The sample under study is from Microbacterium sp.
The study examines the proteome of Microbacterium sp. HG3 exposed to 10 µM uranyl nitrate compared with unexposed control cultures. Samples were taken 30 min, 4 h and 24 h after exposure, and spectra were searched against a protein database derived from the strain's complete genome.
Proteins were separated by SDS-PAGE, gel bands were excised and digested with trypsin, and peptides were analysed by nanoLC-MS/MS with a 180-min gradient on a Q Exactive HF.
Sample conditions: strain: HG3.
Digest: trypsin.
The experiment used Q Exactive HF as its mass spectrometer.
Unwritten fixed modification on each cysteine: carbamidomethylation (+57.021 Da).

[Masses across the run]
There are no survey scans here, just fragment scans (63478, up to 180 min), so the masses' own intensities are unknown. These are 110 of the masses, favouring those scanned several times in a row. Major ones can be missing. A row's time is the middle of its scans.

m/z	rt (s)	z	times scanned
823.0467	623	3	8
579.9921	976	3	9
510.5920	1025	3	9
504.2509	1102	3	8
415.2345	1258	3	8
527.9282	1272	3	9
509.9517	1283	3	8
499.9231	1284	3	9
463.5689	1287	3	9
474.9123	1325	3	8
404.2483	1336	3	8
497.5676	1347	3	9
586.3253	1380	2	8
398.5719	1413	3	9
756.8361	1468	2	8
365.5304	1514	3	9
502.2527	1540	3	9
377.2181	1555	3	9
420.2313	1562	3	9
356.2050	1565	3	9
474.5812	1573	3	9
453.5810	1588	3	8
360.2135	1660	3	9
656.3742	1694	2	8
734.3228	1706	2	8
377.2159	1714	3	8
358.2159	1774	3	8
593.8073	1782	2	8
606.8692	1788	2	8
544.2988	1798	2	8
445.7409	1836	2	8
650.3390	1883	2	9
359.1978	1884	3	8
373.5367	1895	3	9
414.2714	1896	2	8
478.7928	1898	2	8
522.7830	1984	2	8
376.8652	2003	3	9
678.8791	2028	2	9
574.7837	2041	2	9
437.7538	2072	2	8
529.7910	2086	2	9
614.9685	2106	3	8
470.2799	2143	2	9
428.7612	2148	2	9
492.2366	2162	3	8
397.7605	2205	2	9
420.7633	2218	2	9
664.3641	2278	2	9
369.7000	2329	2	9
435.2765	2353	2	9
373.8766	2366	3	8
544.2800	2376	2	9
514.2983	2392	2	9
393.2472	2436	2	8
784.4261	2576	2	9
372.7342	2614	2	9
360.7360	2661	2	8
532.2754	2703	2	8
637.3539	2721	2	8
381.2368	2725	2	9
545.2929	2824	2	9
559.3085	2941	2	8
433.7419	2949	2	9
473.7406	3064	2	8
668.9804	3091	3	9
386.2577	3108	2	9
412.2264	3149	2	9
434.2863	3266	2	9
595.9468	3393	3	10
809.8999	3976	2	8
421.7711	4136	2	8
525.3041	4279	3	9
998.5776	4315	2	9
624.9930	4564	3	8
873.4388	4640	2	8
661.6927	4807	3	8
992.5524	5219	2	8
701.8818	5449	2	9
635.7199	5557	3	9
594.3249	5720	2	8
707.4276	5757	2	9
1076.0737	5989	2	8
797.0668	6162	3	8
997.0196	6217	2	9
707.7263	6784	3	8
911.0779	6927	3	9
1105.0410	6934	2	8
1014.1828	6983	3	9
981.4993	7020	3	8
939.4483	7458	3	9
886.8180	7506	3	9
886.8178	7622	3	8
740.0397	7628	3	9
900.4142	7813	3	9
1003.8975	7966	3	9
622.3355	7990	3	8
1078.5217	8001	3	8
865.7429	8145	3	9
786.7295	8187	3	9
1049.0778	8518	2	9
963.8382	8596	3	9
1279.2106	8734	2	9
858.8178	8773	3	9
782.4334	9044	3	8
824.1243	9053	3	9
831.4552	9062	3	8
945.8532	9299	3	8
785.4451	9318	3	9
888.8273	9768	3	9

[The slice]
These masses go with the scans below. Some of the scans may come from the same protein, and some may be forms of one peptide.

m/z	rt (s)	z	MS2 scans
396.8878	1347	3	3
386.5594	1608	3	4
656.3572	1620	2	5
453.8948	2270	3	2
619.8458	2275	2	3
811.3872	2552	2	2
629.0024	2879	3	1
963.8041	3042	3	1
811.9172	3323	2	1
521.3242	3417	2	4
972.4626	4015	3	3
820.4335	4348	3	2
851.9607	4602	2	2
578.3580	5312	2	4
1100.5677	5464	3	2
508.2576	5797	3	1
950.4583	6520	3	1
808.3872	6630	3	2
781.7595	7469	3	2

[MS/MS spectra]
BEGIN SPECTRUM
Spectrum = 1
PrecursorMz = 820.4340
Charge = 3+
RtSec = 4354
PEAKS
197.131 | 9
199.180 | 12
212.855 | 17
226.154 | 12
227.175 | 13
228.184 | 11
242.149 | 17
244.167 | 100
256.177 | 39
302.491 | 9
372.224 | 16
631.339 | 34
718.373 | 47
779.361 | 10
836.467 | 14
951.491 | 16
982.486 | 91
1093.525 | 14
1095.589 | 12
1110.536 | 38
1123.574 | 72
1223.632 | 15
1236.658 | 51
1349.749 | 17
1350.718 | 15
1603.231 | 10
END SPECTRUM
Sequence: RVPGPTLDDTALLQYTSGTTGAPK
Estimated confidence: 0.90
Peak assignments:
y2	244.167
y10	982.486
b11	1123.574
b12	1236.658
y8	718.373
b2	256.177
y11	1110.536
y7	631.339
int. LQ	242.149
b13	1349.749
y4	372.224
b9	951.491
y12	1223.632
b8	836.467
y11-17	1093.525
int. LL	227.175
y2-18	226.154
int. LL-28	199.180
a2	228.184
int. VP	197.131

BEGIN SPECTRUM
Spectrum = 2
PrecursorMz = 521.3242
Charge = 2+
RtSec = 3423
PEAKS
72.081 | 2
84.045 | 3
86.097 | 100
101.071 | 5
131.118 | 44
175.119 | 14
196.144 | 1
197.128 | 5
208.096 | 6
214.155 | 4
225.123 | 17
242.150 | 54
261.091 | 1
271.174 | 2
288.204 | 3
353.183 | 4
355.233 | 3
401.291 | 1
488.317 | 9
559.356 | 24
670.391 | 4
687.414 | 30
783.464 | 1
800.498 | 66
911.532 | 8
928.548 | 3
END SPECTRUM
Sequence: LQLQASLIR
Estimated confidence: 0.99
From: Histidine ammonia-lyase (hutH, A0AAJ6ANP9, Microbacterium maritypicum)
Peak assignments:
imm(L/I)	86.097
y7	800.498
b2	242.150
y6	687.414
y5	559.356
b2-17	225.123
y1	175.119
y4	488.317
y8-17	911.532
imm(Q)	101.071
a2	214.155
y6-17	670.391
y8	928.548
imm(Q-17)	84.045
b3	355.233
y2	288.204
y2-17	271.174
y3	401.291
y7-17	783.464

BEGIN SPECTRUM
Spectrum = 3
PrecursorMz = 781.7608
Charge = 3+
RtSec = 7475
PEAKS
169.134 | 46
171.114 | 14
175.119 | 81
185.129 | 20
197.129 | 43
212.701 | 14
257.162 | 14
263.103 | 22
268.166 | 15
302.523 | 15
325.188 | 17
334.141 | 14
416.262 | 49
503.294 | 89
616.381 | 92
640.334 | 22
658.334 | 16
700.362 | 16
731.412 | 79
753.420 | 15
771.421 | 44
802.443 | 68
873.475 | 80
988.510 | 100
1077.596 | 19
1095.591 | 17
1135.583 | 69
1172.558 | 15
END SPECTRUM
Sequence: LADGSLTLPVAGIFDAADISAAVR
Estimated confidence: 0.99
Peak assignments:
y10	988.510
y6	616.381
y5	503.294
y1	175.119
y9	873.475
y7	731.412
y11	1135.583
y8	802.443
y4	416.262
int. PV-28	169.134
b8	771.421
int. PV	197.129
int. FD	263.103
b7-18	640.334
b2	185.129
b12-18	1077.596
b12	1095.591
int. PVAG	325.188
b7	658.334
b8-18	753.420
int. PVA	268.166
y2-17	257.162
int. VA	171.114
int. FDA	334.141

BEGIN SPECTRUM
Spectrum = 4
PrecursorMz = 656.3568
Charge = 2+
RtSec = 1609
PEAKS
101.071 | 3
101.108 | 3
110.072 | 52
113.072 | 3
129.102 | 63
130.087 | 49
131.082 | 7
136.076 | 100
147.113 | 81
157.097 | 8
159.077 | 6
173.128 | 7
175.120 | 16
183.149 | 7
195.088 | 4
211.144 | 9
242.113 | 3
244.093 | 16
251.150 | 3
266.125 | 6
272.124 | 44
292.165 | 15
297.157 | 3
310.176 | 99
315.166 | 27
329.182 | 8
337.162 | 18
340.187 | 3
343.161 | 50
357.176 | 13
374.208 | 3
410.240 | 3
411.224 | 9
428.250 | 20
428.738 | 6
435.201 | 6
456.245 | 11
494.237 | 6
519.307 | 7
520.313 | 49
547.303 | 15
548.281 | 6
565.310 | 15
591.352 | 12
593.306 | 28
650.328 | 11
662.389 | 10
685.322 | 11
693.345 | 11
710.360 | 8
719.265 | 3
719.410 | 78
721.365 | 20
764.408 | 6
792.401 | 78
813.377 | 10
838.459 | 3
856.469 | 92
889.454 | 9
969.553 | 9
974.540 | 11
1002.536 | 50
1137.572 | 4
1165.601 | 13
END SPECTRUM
Sequence: VGDAIHGAAPIYK
Estimated confidence: 0.99
Peak assignments:
imm(Y)	136.076
y2	310.176
y8	856.469
y1	147.113
y7	719.410
b9	792.401
a2	129.102
imm(H)	110.072
b4	343.161
b11	1002.536
y4	520.313
y1-17	130.087
b3	272.124
b6	593.306
a4	315.166
b8	721.365
a5	428.250
int. HGAA	337.162
int. GDA	244.093
y2-18	292.165
a6	565.310
b12	1165.601
int. GDAI	357.176
y5	591.352
b7	650.328
a11	974.540
b5	456.245
y6	662.389
y9	969.553
b10	889.454
int. PI	211.144
b2	157.097
int. PI-28	183.149
a9	764.408
int. HGA	266.125
y8^2	428.738
int. HG	195.088
int. PIY	374.208
int. IH	251.150
b6^2	297.157
imm(K)	101.108

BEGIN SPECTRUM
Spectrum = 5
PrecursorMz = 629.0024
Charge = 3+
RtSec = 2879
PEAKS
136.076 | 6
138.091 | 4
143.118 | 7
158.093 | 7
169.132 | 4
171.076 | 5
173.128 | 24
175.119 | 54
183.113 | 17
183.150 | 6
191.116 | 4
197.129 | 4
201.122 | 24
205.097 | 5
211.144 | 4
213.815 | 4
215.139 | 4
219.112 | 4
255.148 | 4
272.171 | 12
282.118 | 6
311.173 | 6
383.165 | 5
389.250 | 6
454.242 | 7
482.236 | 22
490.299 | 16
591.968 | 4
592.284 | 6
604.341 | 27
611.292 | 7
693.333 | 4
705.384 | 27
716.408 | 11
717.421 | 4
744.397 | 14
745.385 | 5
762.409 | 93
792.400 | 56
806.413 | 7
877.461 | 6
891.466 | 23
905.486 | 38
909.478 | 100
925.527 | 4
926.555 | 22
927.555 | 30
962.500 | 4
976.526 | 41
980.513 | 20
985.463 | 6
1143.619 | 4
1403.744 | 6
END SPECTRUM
Sequence: VTSGHPVNLAFGTNTTLR
Estimated confidence: 0.99
Peak assignments:
y8	909.478
y7	762.409
b8	792.400
y1	175.119
b10	976.526
b9	905.486
y5	604.341
y6	705.384
a2	173.128
b2	201.122
y8-18	891.466
b5	482.236
y9	980.513
b2-18	183.113
y4	490.299
y7-18	744.397
a5	454.242
y1-17	158.093
int. SGH	282.118
y3	389.250
int. PVN	311.173
int. FG	205.097
y7-17	745.385
int. TSGH	383.165
y9-18	962.500
int. PV	197.129
int. AF	219.112
int. PV-28	169.132
int. TL	215.139
int. AF-28	191.116

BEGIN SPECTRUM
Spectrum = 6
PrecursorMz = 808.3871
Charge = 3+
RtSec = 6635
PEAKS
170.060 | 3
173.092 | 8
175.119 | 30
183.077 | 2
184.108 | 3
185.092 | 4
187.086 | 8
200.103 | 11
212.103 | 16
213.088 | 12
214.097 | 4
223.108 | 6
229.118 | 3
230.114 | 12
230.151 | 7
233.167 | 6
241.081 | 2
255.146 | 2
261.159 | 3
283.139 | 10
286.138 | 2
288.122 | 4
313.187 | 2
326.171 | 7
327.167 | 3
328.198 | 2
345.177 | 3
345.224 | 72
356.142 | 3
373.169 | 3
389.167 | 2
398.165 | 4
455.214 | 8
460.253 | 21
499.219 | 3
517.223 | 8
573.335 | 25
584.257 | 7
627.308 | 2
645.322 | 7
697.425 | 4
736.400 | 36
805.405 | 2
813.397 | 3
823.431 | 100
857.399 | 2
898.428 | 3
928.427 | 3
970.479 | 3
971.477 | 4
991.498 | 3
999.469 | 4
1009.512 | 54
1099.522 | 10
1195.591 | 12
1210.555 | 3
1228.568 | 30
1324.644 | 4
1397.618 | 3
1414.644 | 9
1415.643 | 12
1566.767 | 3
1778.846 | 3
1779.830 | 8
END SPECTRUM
Sequence: GATADTKPDIEEWWSYLDGLR
Estimated confidence: 0.99
Peak assignments:
y7	823.431
y3	345.224
y8	1009.512
y6	736.400
b12	1228.568
y1	175.119
y5	573.335
y4	460.253
b3-18	212.103
b3	230.114
b13 isotope	1415.643
y9	1195.591
int. PD	213.088
b4-18	283.139
b11	1099.522
b13	1414.644
b6	517.223
int. PDIE	455.214
int. AT	173.092
int. TK	230.151
int. PDI	326.171
b7	645.322
int. PDIEE	584.257
int. PD-28	185.092
y10	1324.644
b5-18	398.165
y8-18	991.498
y12	1566.767
int. DTK	345.177
b12-18	1210.555
int. DI	229.118
y14	1778.846
int. WW	373.169
int. DTK-18	327.167
b6-18	499.219
b13-17	1397.618
b10	970.479
int. TADT	389.167
b9	857.399
y3-17	328.198
int. LDG	286.138
b7-18	627.308

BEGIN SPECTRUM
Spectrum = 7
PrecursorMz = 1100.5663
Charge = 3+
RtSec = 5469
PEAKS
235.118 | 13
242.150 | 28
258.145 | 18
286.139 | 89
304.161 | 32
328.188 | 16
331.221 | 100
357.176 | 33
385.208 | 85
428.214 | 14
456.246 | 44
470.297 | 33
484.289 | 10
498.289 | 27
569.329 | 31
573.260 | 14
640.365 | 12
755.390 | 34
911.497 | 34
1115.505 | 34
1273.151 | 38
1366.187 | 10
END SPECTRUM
Sequence: VIDGLAADPNPHYGVSTGFGALATTFIAPDRR
Estimated confidence: 0.60
From: Histidine ammonia-lyase (hutH, A0AAJ6ANP9, Microbacterium maritypicum), if the peptide is right
Peak assignments:
y2	331.221
int. IDG	286.139
b4	385.208
y24^2	1273.151
b8	755.390
a5	470.297
int. DGLA	357.176
b6	569.329
int. GLA	242.150
b5	498.289
b3	328.188
int. PH	235.118
b7	640.365
y26^2	1366.187

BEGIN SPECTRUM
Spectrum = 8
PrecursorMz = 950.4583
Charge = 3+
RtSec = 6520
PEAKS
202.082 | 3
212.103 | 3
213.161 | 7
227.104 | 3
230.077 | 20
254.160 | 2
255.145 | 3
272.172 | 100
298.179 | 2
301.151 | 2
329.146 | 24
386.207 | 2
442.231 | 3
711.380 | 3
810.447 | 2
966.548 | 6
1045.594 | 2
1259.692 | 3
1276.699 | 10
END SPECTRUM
Sequence: LVVLDDGYPDPEPARWFGEM[+15.9949]RDPR selected as M+3
Estimated confidence: 0.55
Peak assignments:
y2	272.172
b2	213.161
y2-17	255.145
int. PE	227.104
y2-18	254.160

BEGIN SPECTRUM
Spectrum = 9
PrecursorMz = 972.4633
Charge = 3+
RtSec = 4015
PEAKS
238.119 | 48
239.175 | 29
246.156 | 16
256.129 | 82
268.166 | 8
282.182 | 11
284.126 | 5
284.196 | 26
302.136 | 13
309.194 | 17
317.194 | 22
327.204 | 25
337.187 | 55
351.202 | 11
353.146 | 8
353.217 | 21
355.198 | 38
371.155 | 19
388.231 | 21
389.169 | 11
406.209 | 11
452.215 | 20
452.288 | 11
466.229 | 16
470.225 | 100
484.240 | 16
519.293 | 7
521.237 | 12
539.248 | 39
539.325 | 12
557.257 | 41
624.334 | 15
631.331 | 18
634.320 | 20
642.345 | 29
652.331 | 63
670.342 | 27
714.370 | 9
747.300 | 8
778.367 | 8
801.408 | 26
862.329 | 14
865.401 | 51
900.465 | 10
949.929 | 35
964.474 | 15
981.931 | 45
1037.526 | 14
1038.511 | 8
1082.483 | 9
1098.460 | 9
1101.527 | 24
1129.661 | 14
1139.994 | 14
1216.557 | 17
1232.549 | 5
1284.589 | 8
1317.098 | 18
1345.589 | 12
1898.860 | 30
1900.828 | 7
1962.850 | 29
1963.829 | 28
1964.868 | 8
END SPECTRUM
Sequence: LAVPASVDSIPSSAM[+15.9949]QEDHVSM[+15.9949]GWAAAR
Estimated confidence: 0.99
From: Histidine ammonia-lyase (hutH, A0AAJ6ANP9, Microbacterium maritypicum)
Peak assignments:
int. PASVD	470.225
int. PAS	256.129
y8	865.401
int. PAS-18	238.119
y18^2	981.931
int. PASVDS	557.257
int. VPAS	355.198
y18-64^2	949.929
y18-64	1898.860
y18	1962.850
b3	284.196
y10	1101.527
y3	317.194
y4	388.231
y6	631.331
y11	1216.557
y2	246.156
y9	964.474
y10-64	1037.526
int. SVD	302.136
y12	1345.589
b6	539.325
b5	452.288
int. SVDS	389.169
y9-64	900.465
y7-64	714.370
int. AVP	268.166
y7	778.367
int. SVD-18	284.126
y23^2	1232.549

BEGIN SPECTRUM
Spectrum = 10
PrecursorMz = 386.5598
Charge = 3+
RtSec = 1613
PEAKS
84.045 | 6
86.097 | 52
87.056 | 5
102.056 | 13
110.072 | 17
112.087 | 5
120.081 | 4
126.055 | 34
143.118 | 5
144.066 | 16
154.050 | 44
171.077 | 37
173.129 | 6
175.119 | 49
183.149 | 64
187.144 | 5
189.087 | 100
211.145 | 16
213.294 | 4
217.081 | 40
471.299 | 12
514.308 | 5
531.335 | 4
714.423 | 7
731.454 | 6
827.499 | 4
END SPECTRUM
Sequence: SEPLTVSIRR
Estimated confidence: 0.90
From: Antibiotic biosynthesis monooxygenase (PWF71_15130, A0AAJ6APW4, Microbacterium maritypicum)
Peak assignments:
a2	189.087
int. PL-28	183.149
imm(L/I)	86.097
y1	175.119
b2	217.081
int. PL	211.145
imm(E)	102.056
y8^2	471.299
y6-17	714.423
y6	731.454
imm(E-18)	84.045
imm(R-17)	112.087
y4-17	514.308
y4	531.335

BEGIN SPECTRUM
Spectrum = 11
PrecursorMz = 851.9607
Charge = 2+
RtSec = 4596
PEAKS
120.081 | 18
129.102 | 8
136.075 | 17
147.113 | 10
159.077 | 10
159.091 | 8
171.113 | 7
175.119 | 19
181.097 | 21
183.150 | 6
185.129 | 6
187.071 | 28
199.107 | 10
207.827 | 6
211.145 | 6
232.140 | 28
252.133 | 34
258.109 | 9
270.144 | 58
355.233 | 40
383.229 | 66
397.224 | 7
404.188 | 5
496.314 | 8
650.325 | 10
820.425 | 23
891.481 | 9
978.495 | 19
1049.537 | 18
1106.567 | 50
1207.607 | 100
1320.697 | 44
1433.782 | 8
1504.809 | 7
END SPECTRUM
Sequence: PTALITGASAGLGAEFAR
Estimated confidence: 0.99
From: SDR family oxidoreductase (F6W70_07000, A0AAD3X6B4, Microbacterium maritypicum)
Peak assignments:
y13	1207.607
b4	383.229
b3	270.144
y12	1106.567
y14	1320.697
a4	355.233
b3-18	252.133
y8	820.425
b2-18	181.097
y1	175.119
y10	978.495
imm(F)	120.081
y11	1049.537
b2	199.107
y6	650.325
int. TG	159.077
int. GAE	258.109
y15	1433.782
b5	496.314
y16	1504.809
a2	171.113
int. AL	185.129

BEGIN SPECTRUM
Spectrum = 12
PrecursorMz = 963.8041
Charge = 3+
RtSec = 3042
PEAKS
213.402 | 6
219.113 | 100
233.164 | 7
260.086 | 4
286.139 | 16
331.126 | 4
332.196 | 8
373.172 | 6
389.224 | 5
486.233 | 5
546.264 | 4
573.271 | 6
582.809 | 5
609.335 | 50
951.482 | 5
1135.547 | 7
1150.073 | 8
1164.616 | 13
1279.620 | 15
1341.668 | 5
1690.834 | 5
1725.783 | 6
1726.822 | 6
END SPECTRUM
Sequence: AFLGDSPMVASHKGPDDGRVQDAYSLR
Estimated confidence: 0.90
From: Histidine ammonia-lyase (hutH, A0AAJ6ANP9, Microbacterium maritypicum)
Peak assignments:
b2	219.113
y5	609.335
int. LGD	286.139
y11	1279.620
y10	1164.616
b3	332.196
y21^2	1150.073
b17	1725.783
int. LGDS	373.172
b6-18	573.271
b5-18	486.233
y10^2	582.809
y8	951.482
b13	1341.668
b4	389.224
int. GDS	260.086

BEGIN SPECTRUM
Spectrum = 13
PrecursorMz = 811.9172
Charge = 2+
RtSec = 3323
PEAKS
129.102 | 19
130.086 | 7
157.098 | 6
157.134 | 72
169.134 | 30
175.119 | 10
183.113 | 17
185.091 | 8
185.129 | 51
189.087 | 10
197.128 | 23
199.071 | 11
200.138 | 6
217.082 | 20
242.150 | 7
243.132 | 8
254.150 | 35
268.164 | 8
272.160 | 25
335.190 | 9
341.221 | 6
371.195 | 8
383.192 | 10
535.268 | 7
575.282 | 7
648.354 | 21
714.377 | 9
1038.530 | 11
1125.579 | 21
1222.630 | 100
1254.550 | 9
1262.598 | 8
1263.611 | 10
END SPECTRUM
Sequence: ALSEPSGGLYIAESTK
Estimated confidence: 0.99
Peak assignments:
y12	1222.630
a2	157.134
b2	185.129
b3-18	254.150
b3	272.160
y11	1125.579
y6	648.354
int. SE	217.082
y1-18	129.102
y10	1038.530
int. SE-18	199.071
int. ST	189.087
b4-18	383.192
y3	335.190
int. PS	185.091
int. PSGGLY	575.282
y5	535.268
y1-17	130.086
int. PS-28	157.098

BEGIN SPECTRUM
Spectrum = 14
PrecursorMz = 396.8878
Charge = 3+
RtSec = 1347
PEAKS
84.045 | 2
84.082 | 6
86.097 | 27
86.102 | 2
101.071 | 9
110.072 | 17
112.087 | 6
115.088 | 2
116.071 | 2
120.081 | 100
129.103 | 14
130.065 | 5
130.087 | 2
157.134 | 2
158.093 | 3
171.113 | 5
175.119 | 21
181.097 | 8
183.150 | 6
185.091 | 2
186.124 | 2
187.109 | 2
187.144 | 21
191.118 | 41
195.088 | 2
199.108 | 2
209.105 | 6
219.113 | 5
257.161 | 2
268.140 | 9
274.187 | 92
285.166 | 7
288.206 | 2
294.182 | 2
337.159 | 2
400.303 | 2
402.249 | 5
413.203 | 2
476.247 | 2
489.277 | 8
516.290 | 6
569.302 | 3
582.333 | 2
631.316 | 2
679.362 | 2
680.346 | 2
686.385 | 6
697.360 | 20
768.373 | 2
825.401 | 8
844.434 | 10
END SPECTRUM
Sequence: AFQRPLSDVR
Estimated confidence: 0.99
Peak assignments:
imm(F)	120.081
y2	274.187
a2	191.118
imm(L/I)	86.097
y1	175.119
imm(Q)	101.071
int. QR	285.166
y6	686.385
imm(R-17)	112.087
b2	219.113
y1-17	158.093
imm(Q-17)	84.045
y2-17	257.161
int. PLSD	413.203
y4	476.247

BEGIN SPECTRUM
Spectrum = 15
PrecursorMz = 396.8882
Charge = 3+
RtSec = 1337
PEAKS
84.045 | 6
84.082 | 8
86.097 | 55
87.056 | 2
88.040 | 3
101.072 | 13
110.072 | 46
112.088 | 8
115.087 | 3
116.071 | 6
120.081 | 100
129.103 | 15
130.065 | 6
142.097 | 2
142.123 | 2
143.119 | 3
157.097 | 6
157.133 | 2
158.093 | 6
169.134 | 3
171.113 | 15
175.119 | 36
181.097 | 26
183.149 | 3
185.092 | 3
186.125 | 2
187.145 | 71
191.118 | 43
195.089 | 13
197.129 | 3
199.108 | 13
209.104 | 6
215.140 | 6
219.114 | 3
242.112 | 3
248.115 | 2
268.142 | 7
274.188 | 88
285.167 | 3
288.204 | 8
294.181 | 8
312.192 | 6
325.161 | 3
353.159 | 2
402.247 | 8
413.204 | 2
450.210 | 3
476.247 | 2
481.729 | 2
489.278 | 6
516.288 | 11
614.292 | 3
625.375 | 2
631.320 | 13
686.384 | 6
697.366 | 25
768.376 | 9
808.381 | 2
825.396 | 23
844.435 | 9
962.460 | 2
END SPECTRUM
Same precursor as scan 14 and at about the same time. Shared peaks include that scan's b2, y1, y2, y4 and y6.
Sequence: AFQRPLSDVR
Estimated confidence: 0.95
Peak assignments:
imm(F)	120.081
y2	274.188
imm(L/I)	86.097
a2	191.118
y1	175.119
imm(Q)	101.072
imm(R-17)	112.088
imm(Q-17)	84.045
y6	686.384
y1-17	158.093
int. QR	285.167
imm(D)	88.040
b2	219.114
y4	476.247
int. PLSD	413.204

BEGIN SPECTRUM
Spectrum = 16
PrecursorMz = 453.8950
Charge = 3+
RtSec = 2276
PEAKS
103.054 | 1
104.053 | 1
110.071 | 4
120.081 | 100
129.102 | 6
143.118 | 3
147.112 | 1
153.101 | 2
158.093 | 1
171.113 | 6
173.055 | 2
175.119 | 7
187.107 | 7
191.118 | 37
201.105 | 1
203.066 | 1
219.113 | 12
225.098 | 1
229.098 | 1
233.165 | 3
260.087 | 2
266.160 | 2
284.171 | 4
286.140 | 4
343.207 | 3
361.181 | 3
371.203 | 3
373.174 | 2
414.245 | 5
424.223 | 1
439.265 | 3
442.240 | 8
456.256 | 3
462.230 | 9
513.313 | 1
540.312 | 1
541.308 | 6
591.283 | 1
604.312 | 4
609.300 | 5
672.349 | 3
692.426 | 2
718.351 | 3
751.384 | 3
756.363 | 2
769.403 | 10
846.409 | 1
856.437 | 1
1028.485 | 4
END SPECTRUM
Sequence: AFLGDSPMVASHK
Estimated confidence: 0.99
From: Histidine ammonia-lyase (hutH, A0AAJ6ANP9, Microbacterium maritypicum)
Peak assignments:
imm(F)	120.081
a2	191.118
b2	219.113
y7	769.403
y4	442.240
y5	541.308
int. LG	171.113
y1-18	129.102
y10	1028.485
y2	284.171
imm(H)	110.071
int. LGD	286.140
y3	371.203
int. LG-28	143.118
y7-18	751.384
y6	672.349
int. GDS	260.087
y2-18	266.160
int. LGDS	373.174
int. GD	173.055
imm(M)	104.053
int. SH	225.098
int. PM	229.098
int. DS	203.066
y8	856.437
y1	147.112
b6	591.283
b2-18	201.105
Probable co-eluting peptide: RGLEFDQVAPAR/3 at m/z 453.58, with y1 175.119, y3 343.207, y4 414.245, b4 456.256, y5 513.313, b6 718.351, b7 846.409

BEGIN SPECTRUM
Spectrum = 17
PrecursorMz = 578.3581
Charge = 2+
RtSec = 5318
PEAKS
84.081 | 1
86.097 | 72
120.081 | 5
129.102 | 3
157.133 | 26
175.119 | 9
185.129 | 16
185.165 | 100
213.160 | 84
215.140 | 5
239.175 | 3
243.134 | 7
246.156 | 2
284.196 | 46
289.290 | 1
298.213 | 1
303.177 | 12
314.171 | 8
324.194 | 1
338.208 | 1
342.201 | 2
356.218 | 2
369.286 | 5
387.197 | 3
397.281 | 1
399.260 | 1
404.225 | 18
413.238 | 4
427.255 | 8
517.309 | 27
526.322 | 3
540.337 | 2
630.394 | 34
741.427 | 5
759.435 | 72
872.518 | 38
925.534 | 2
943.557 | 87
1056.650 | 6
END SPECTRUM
Sequence: VLAIEILTGAR
Estimated confidence: 0.99
From: Histidine ammonia-lyase (hutH, A0AAJ6ANP9, Microbacterium maritypicum)
Peak assignments:
a2	185.165
y9	943.557
b2	213.160
y7	759.435
imm(L/I)	86.097
b3	284.196
y8	872.518
y6	630.394
y5	517.309
int. LA-28	157.133
y4	404.225
int. LA	185.129
y3	303.177
y1	175.119
int. AIE	314.171
int. LAIE	427.255
int. IE	243.134
y10	1056.650
int. LT	215.140
y7-18	741.427
a4	369.286
b5	526.322
y4-17	387.197
y2	246.156
int. IEI	356.218
int. IEI-18	338.208
b4	397.281
int. LAI	298.213

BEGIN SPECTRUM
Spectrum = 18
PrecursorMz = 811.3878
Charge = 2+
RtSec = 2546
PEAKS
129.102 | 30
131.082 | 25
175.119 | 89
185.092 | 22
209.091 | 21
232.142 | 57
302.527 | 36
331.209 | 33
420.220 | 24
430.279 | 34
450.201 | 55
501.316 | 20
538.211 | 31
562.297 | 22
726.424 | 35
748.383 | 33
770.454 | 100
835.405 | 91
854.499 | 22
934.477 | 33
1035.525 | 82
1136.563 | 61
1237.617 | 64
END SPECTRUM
Sequence: EPGTTTTVSWAAGTSR
Estimated confidence: 0.90
Peak assignments:
y8	835.405
y1	175.119
y10	1035.525
y12	1237.617
y11	1136.563
y7	748.383
y9	934.477
y4	420.220
y6	562.297
b2-18	209.091

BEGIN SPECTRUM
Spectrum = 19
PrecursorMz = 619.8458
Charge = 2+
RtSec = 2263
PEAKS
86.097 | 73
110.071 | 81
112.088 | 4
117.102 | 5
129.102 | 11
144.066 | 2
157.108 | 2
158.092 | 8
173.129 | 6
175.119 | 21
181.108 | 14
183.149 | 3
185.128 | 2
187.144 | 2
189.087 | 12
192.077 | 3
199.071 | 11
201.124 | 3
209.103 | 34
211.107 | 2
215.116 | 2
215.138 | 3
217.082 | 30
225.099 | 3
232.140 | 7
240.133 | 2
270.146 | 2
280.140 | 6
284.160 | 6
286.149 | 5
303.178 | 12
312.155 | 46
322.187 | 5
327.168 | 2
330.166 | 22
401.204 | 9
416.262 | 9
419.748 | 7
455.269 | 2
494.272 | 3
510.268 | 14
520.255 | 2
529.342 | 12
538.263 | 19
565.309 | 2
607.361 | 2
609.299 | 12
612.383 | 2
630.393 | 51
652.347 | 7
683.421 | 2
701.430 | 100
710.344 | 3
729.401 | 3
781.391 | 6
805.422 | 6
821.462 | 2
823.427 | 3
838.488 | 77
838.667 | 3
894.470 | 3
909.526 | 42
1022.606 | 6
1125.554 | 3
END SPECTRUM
Sequence: DTLAHATLIAGR
Estimated confidence: 0.99
From: Histidine ammonia-lyase (hutH, A0AAJ6ANP9, Microbacterium maritypicum)
Peak assignments:
y7	701.430
imm(H)	110.071
y8	838.488
imm(L/I)	86.097
y6	630.393
b3-18	312.155
y9	909.526
int. AH	209.103
b2	217.082
b3	330.166
y1	175.119
b5	538.263
a5	510.268
int. AH-28	181.108
y3	303.178
a2	189.087
y5	529.342
b6	609.299
b2-18	199.071
y4	416.262
b4	401.204
y1-17	158.092
y8^2	419.748
y2	232.140
y10	1022.606
int. AHA	280.140
b8-18	805.422
y3-17	286.149
int. LAH	322.187
imm(R-17)	112.088
int. TL	215.138
b8	823.427
b7	710.344
int. TL-28	187.144
y8-17	821.462
int. LA	185.128
y7-18	683.421
y2-17	215.116
y1-18	157.108
y6-18	612.383
b5-18	520.255
y9^2	455.269

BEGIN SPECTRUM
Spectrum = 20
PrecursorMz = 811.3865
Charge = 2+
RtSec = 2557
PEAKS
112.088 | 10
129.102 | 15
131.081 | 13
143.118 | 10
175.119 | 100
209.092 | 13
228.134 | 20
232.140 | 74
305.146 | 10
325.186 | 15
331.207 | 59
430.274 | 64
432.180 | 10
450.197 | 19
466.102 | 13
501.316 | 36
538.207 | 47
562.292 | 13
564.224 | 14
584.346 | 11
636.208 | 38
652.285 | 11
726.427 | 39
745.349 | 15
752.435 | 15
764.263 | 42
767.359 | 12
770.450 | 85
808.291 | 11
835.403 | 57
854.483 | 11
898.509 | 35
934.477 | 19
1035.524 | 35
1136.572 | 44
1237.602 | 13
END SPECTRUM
The same precursor as scan 18 and at about the same time. The peaks in common include scan 18's y1, y6, y8, y9, y10, y11 and y12.
Sequence: EPGTTTTVSWAAGTSR
Estimated confidence: 0.90
Peak assignments:
y1	175.119
y8	835.403
y11	1136.572
y10	1035.524
y9	934.477
b2-18	209.092
y12	1237.602
y6	562.292
imm(R-17)	112.088

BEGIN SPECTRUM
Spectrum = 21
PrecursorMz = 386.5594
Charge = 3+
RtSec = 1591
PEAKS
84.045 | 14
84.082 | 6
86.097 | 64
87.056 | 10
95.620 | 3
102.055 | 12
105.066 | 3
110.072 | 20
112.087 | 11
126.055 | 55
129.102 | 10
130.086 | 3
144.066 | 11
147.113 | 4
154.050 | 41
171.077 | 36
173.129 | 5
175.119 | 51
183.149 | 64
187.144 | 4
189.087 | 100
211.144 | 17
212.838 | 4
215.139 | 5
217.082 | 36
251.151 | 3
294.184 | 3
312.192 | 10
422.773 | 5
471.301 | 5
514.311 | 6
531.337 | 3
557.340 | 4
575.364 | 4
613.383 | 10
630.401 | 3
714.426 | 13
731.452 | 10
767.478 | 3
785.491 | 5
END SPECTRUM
The same precursor as scan 10 and at about the same time. The peaks in common include scan 10's b2, y1, y4, y6 and y8^2.
Sequence: SEPLTVSIRR
Estimated confidence: 0.99
From: Antibiotic biosynthesis monooxygenase (PWF71_15130, A0AAJ6APW4, Microbacterium maritypicum)
Peak assignments:
a2	189.087
imm(L/I)	86.097
int. PL-28	183.149
y1	175.119
b2	217.082
int. PL	211.144
imm(E-18)	84.045
y6-17	714.426
imm(E)	102.055
imm(R-17)	112.087
int. PLT	312.192
y6	731.452
y5-17	613.383
y4-17	514.311
y8^2	471.301
y7^2	422.773
int. LT	215.139
int. LT-28	187.144
y5	630.401
y4	531.337
int. PLT-18	294.184

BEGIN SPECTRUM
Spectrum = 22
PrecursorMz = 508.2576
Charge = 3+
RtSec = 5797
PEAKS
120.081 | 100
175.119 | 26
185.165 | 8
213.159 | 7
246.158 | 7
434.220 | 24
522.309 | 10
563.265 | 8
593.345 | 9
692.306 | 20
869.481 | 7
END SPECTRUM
Sequence: TDAILFAVEEGMAR
Estimated confidence: 0.90
Peak assignments:
imm(F)	120.081
y1	175.119
y4	434.220
y6	692.306
y5	563.265
y2	246.158

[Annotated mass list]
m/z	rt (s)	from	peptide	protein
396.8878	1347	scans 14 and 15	AFQRPLSDVR	-
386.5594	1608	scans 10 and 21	SEPLTVSIRR	Antibiotic biosynthesis monooxygenase (A0AAJ6APW4)
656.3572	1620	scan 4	VGDAIHGAAPIYK	-
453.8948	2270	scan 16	AFLGDSPMVASHK	hutH
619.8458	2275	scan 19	DTLAHATLIAGR	hutH
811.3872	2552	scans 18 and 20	EPGTTTTVSWAAGTSR	-
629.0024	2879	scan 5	VTSGHPVNLAFGTNTTLR	-
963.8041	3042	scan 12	AFLGDSPMVASHKGPDDGRVQDAYSLR	hutH
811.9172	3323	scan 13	ALSEPSGGLYIAESTK	-
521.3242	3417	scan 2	LQLQASLIR	hutH
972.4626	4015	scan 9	LAVPASVDSIPSSAM[+15.9949]QEDHVSM[+15.9949]GWAAAR	hutH
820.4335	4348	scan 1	RVPGPTLDDTALLQYTSGTTGAPK	-
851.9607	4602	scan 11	PTALITGASAGLGAEFAR	SDR family oxidoreductase (A0AAD3X6B4)
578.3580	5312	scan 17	VLAIEILTGAR	hutH
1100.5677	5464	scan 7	VIDGLAADPNPHYGVSTGFGALATTFIAPDRR (uncertain)	hutH, if the peptide is right
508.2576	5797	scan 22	TDAILFAVEEGMAR	-
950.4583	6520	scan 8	LVVLDDGYPDPEPARWFGEM[+15.9949]RDPR selected as M+3 (uncertain)	-
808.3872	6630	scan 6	GATADTKPDIEEWWSYLDGLR	-
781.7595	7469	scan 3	LADGSLTLPVAGIFDAADISAAVR	-

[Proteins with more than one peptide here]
- Scans 2, 9, 12, 16, 17 and 19: 6 peptides of Histidine ammonia-lyase (hutH, A0AAJ6ANP9, Microbacterium maritypicum). These scans cover residues 77-85, 263-289, 300-311, 404-431 and 443-453 of its 513 residues. Scan 7 may belong here too.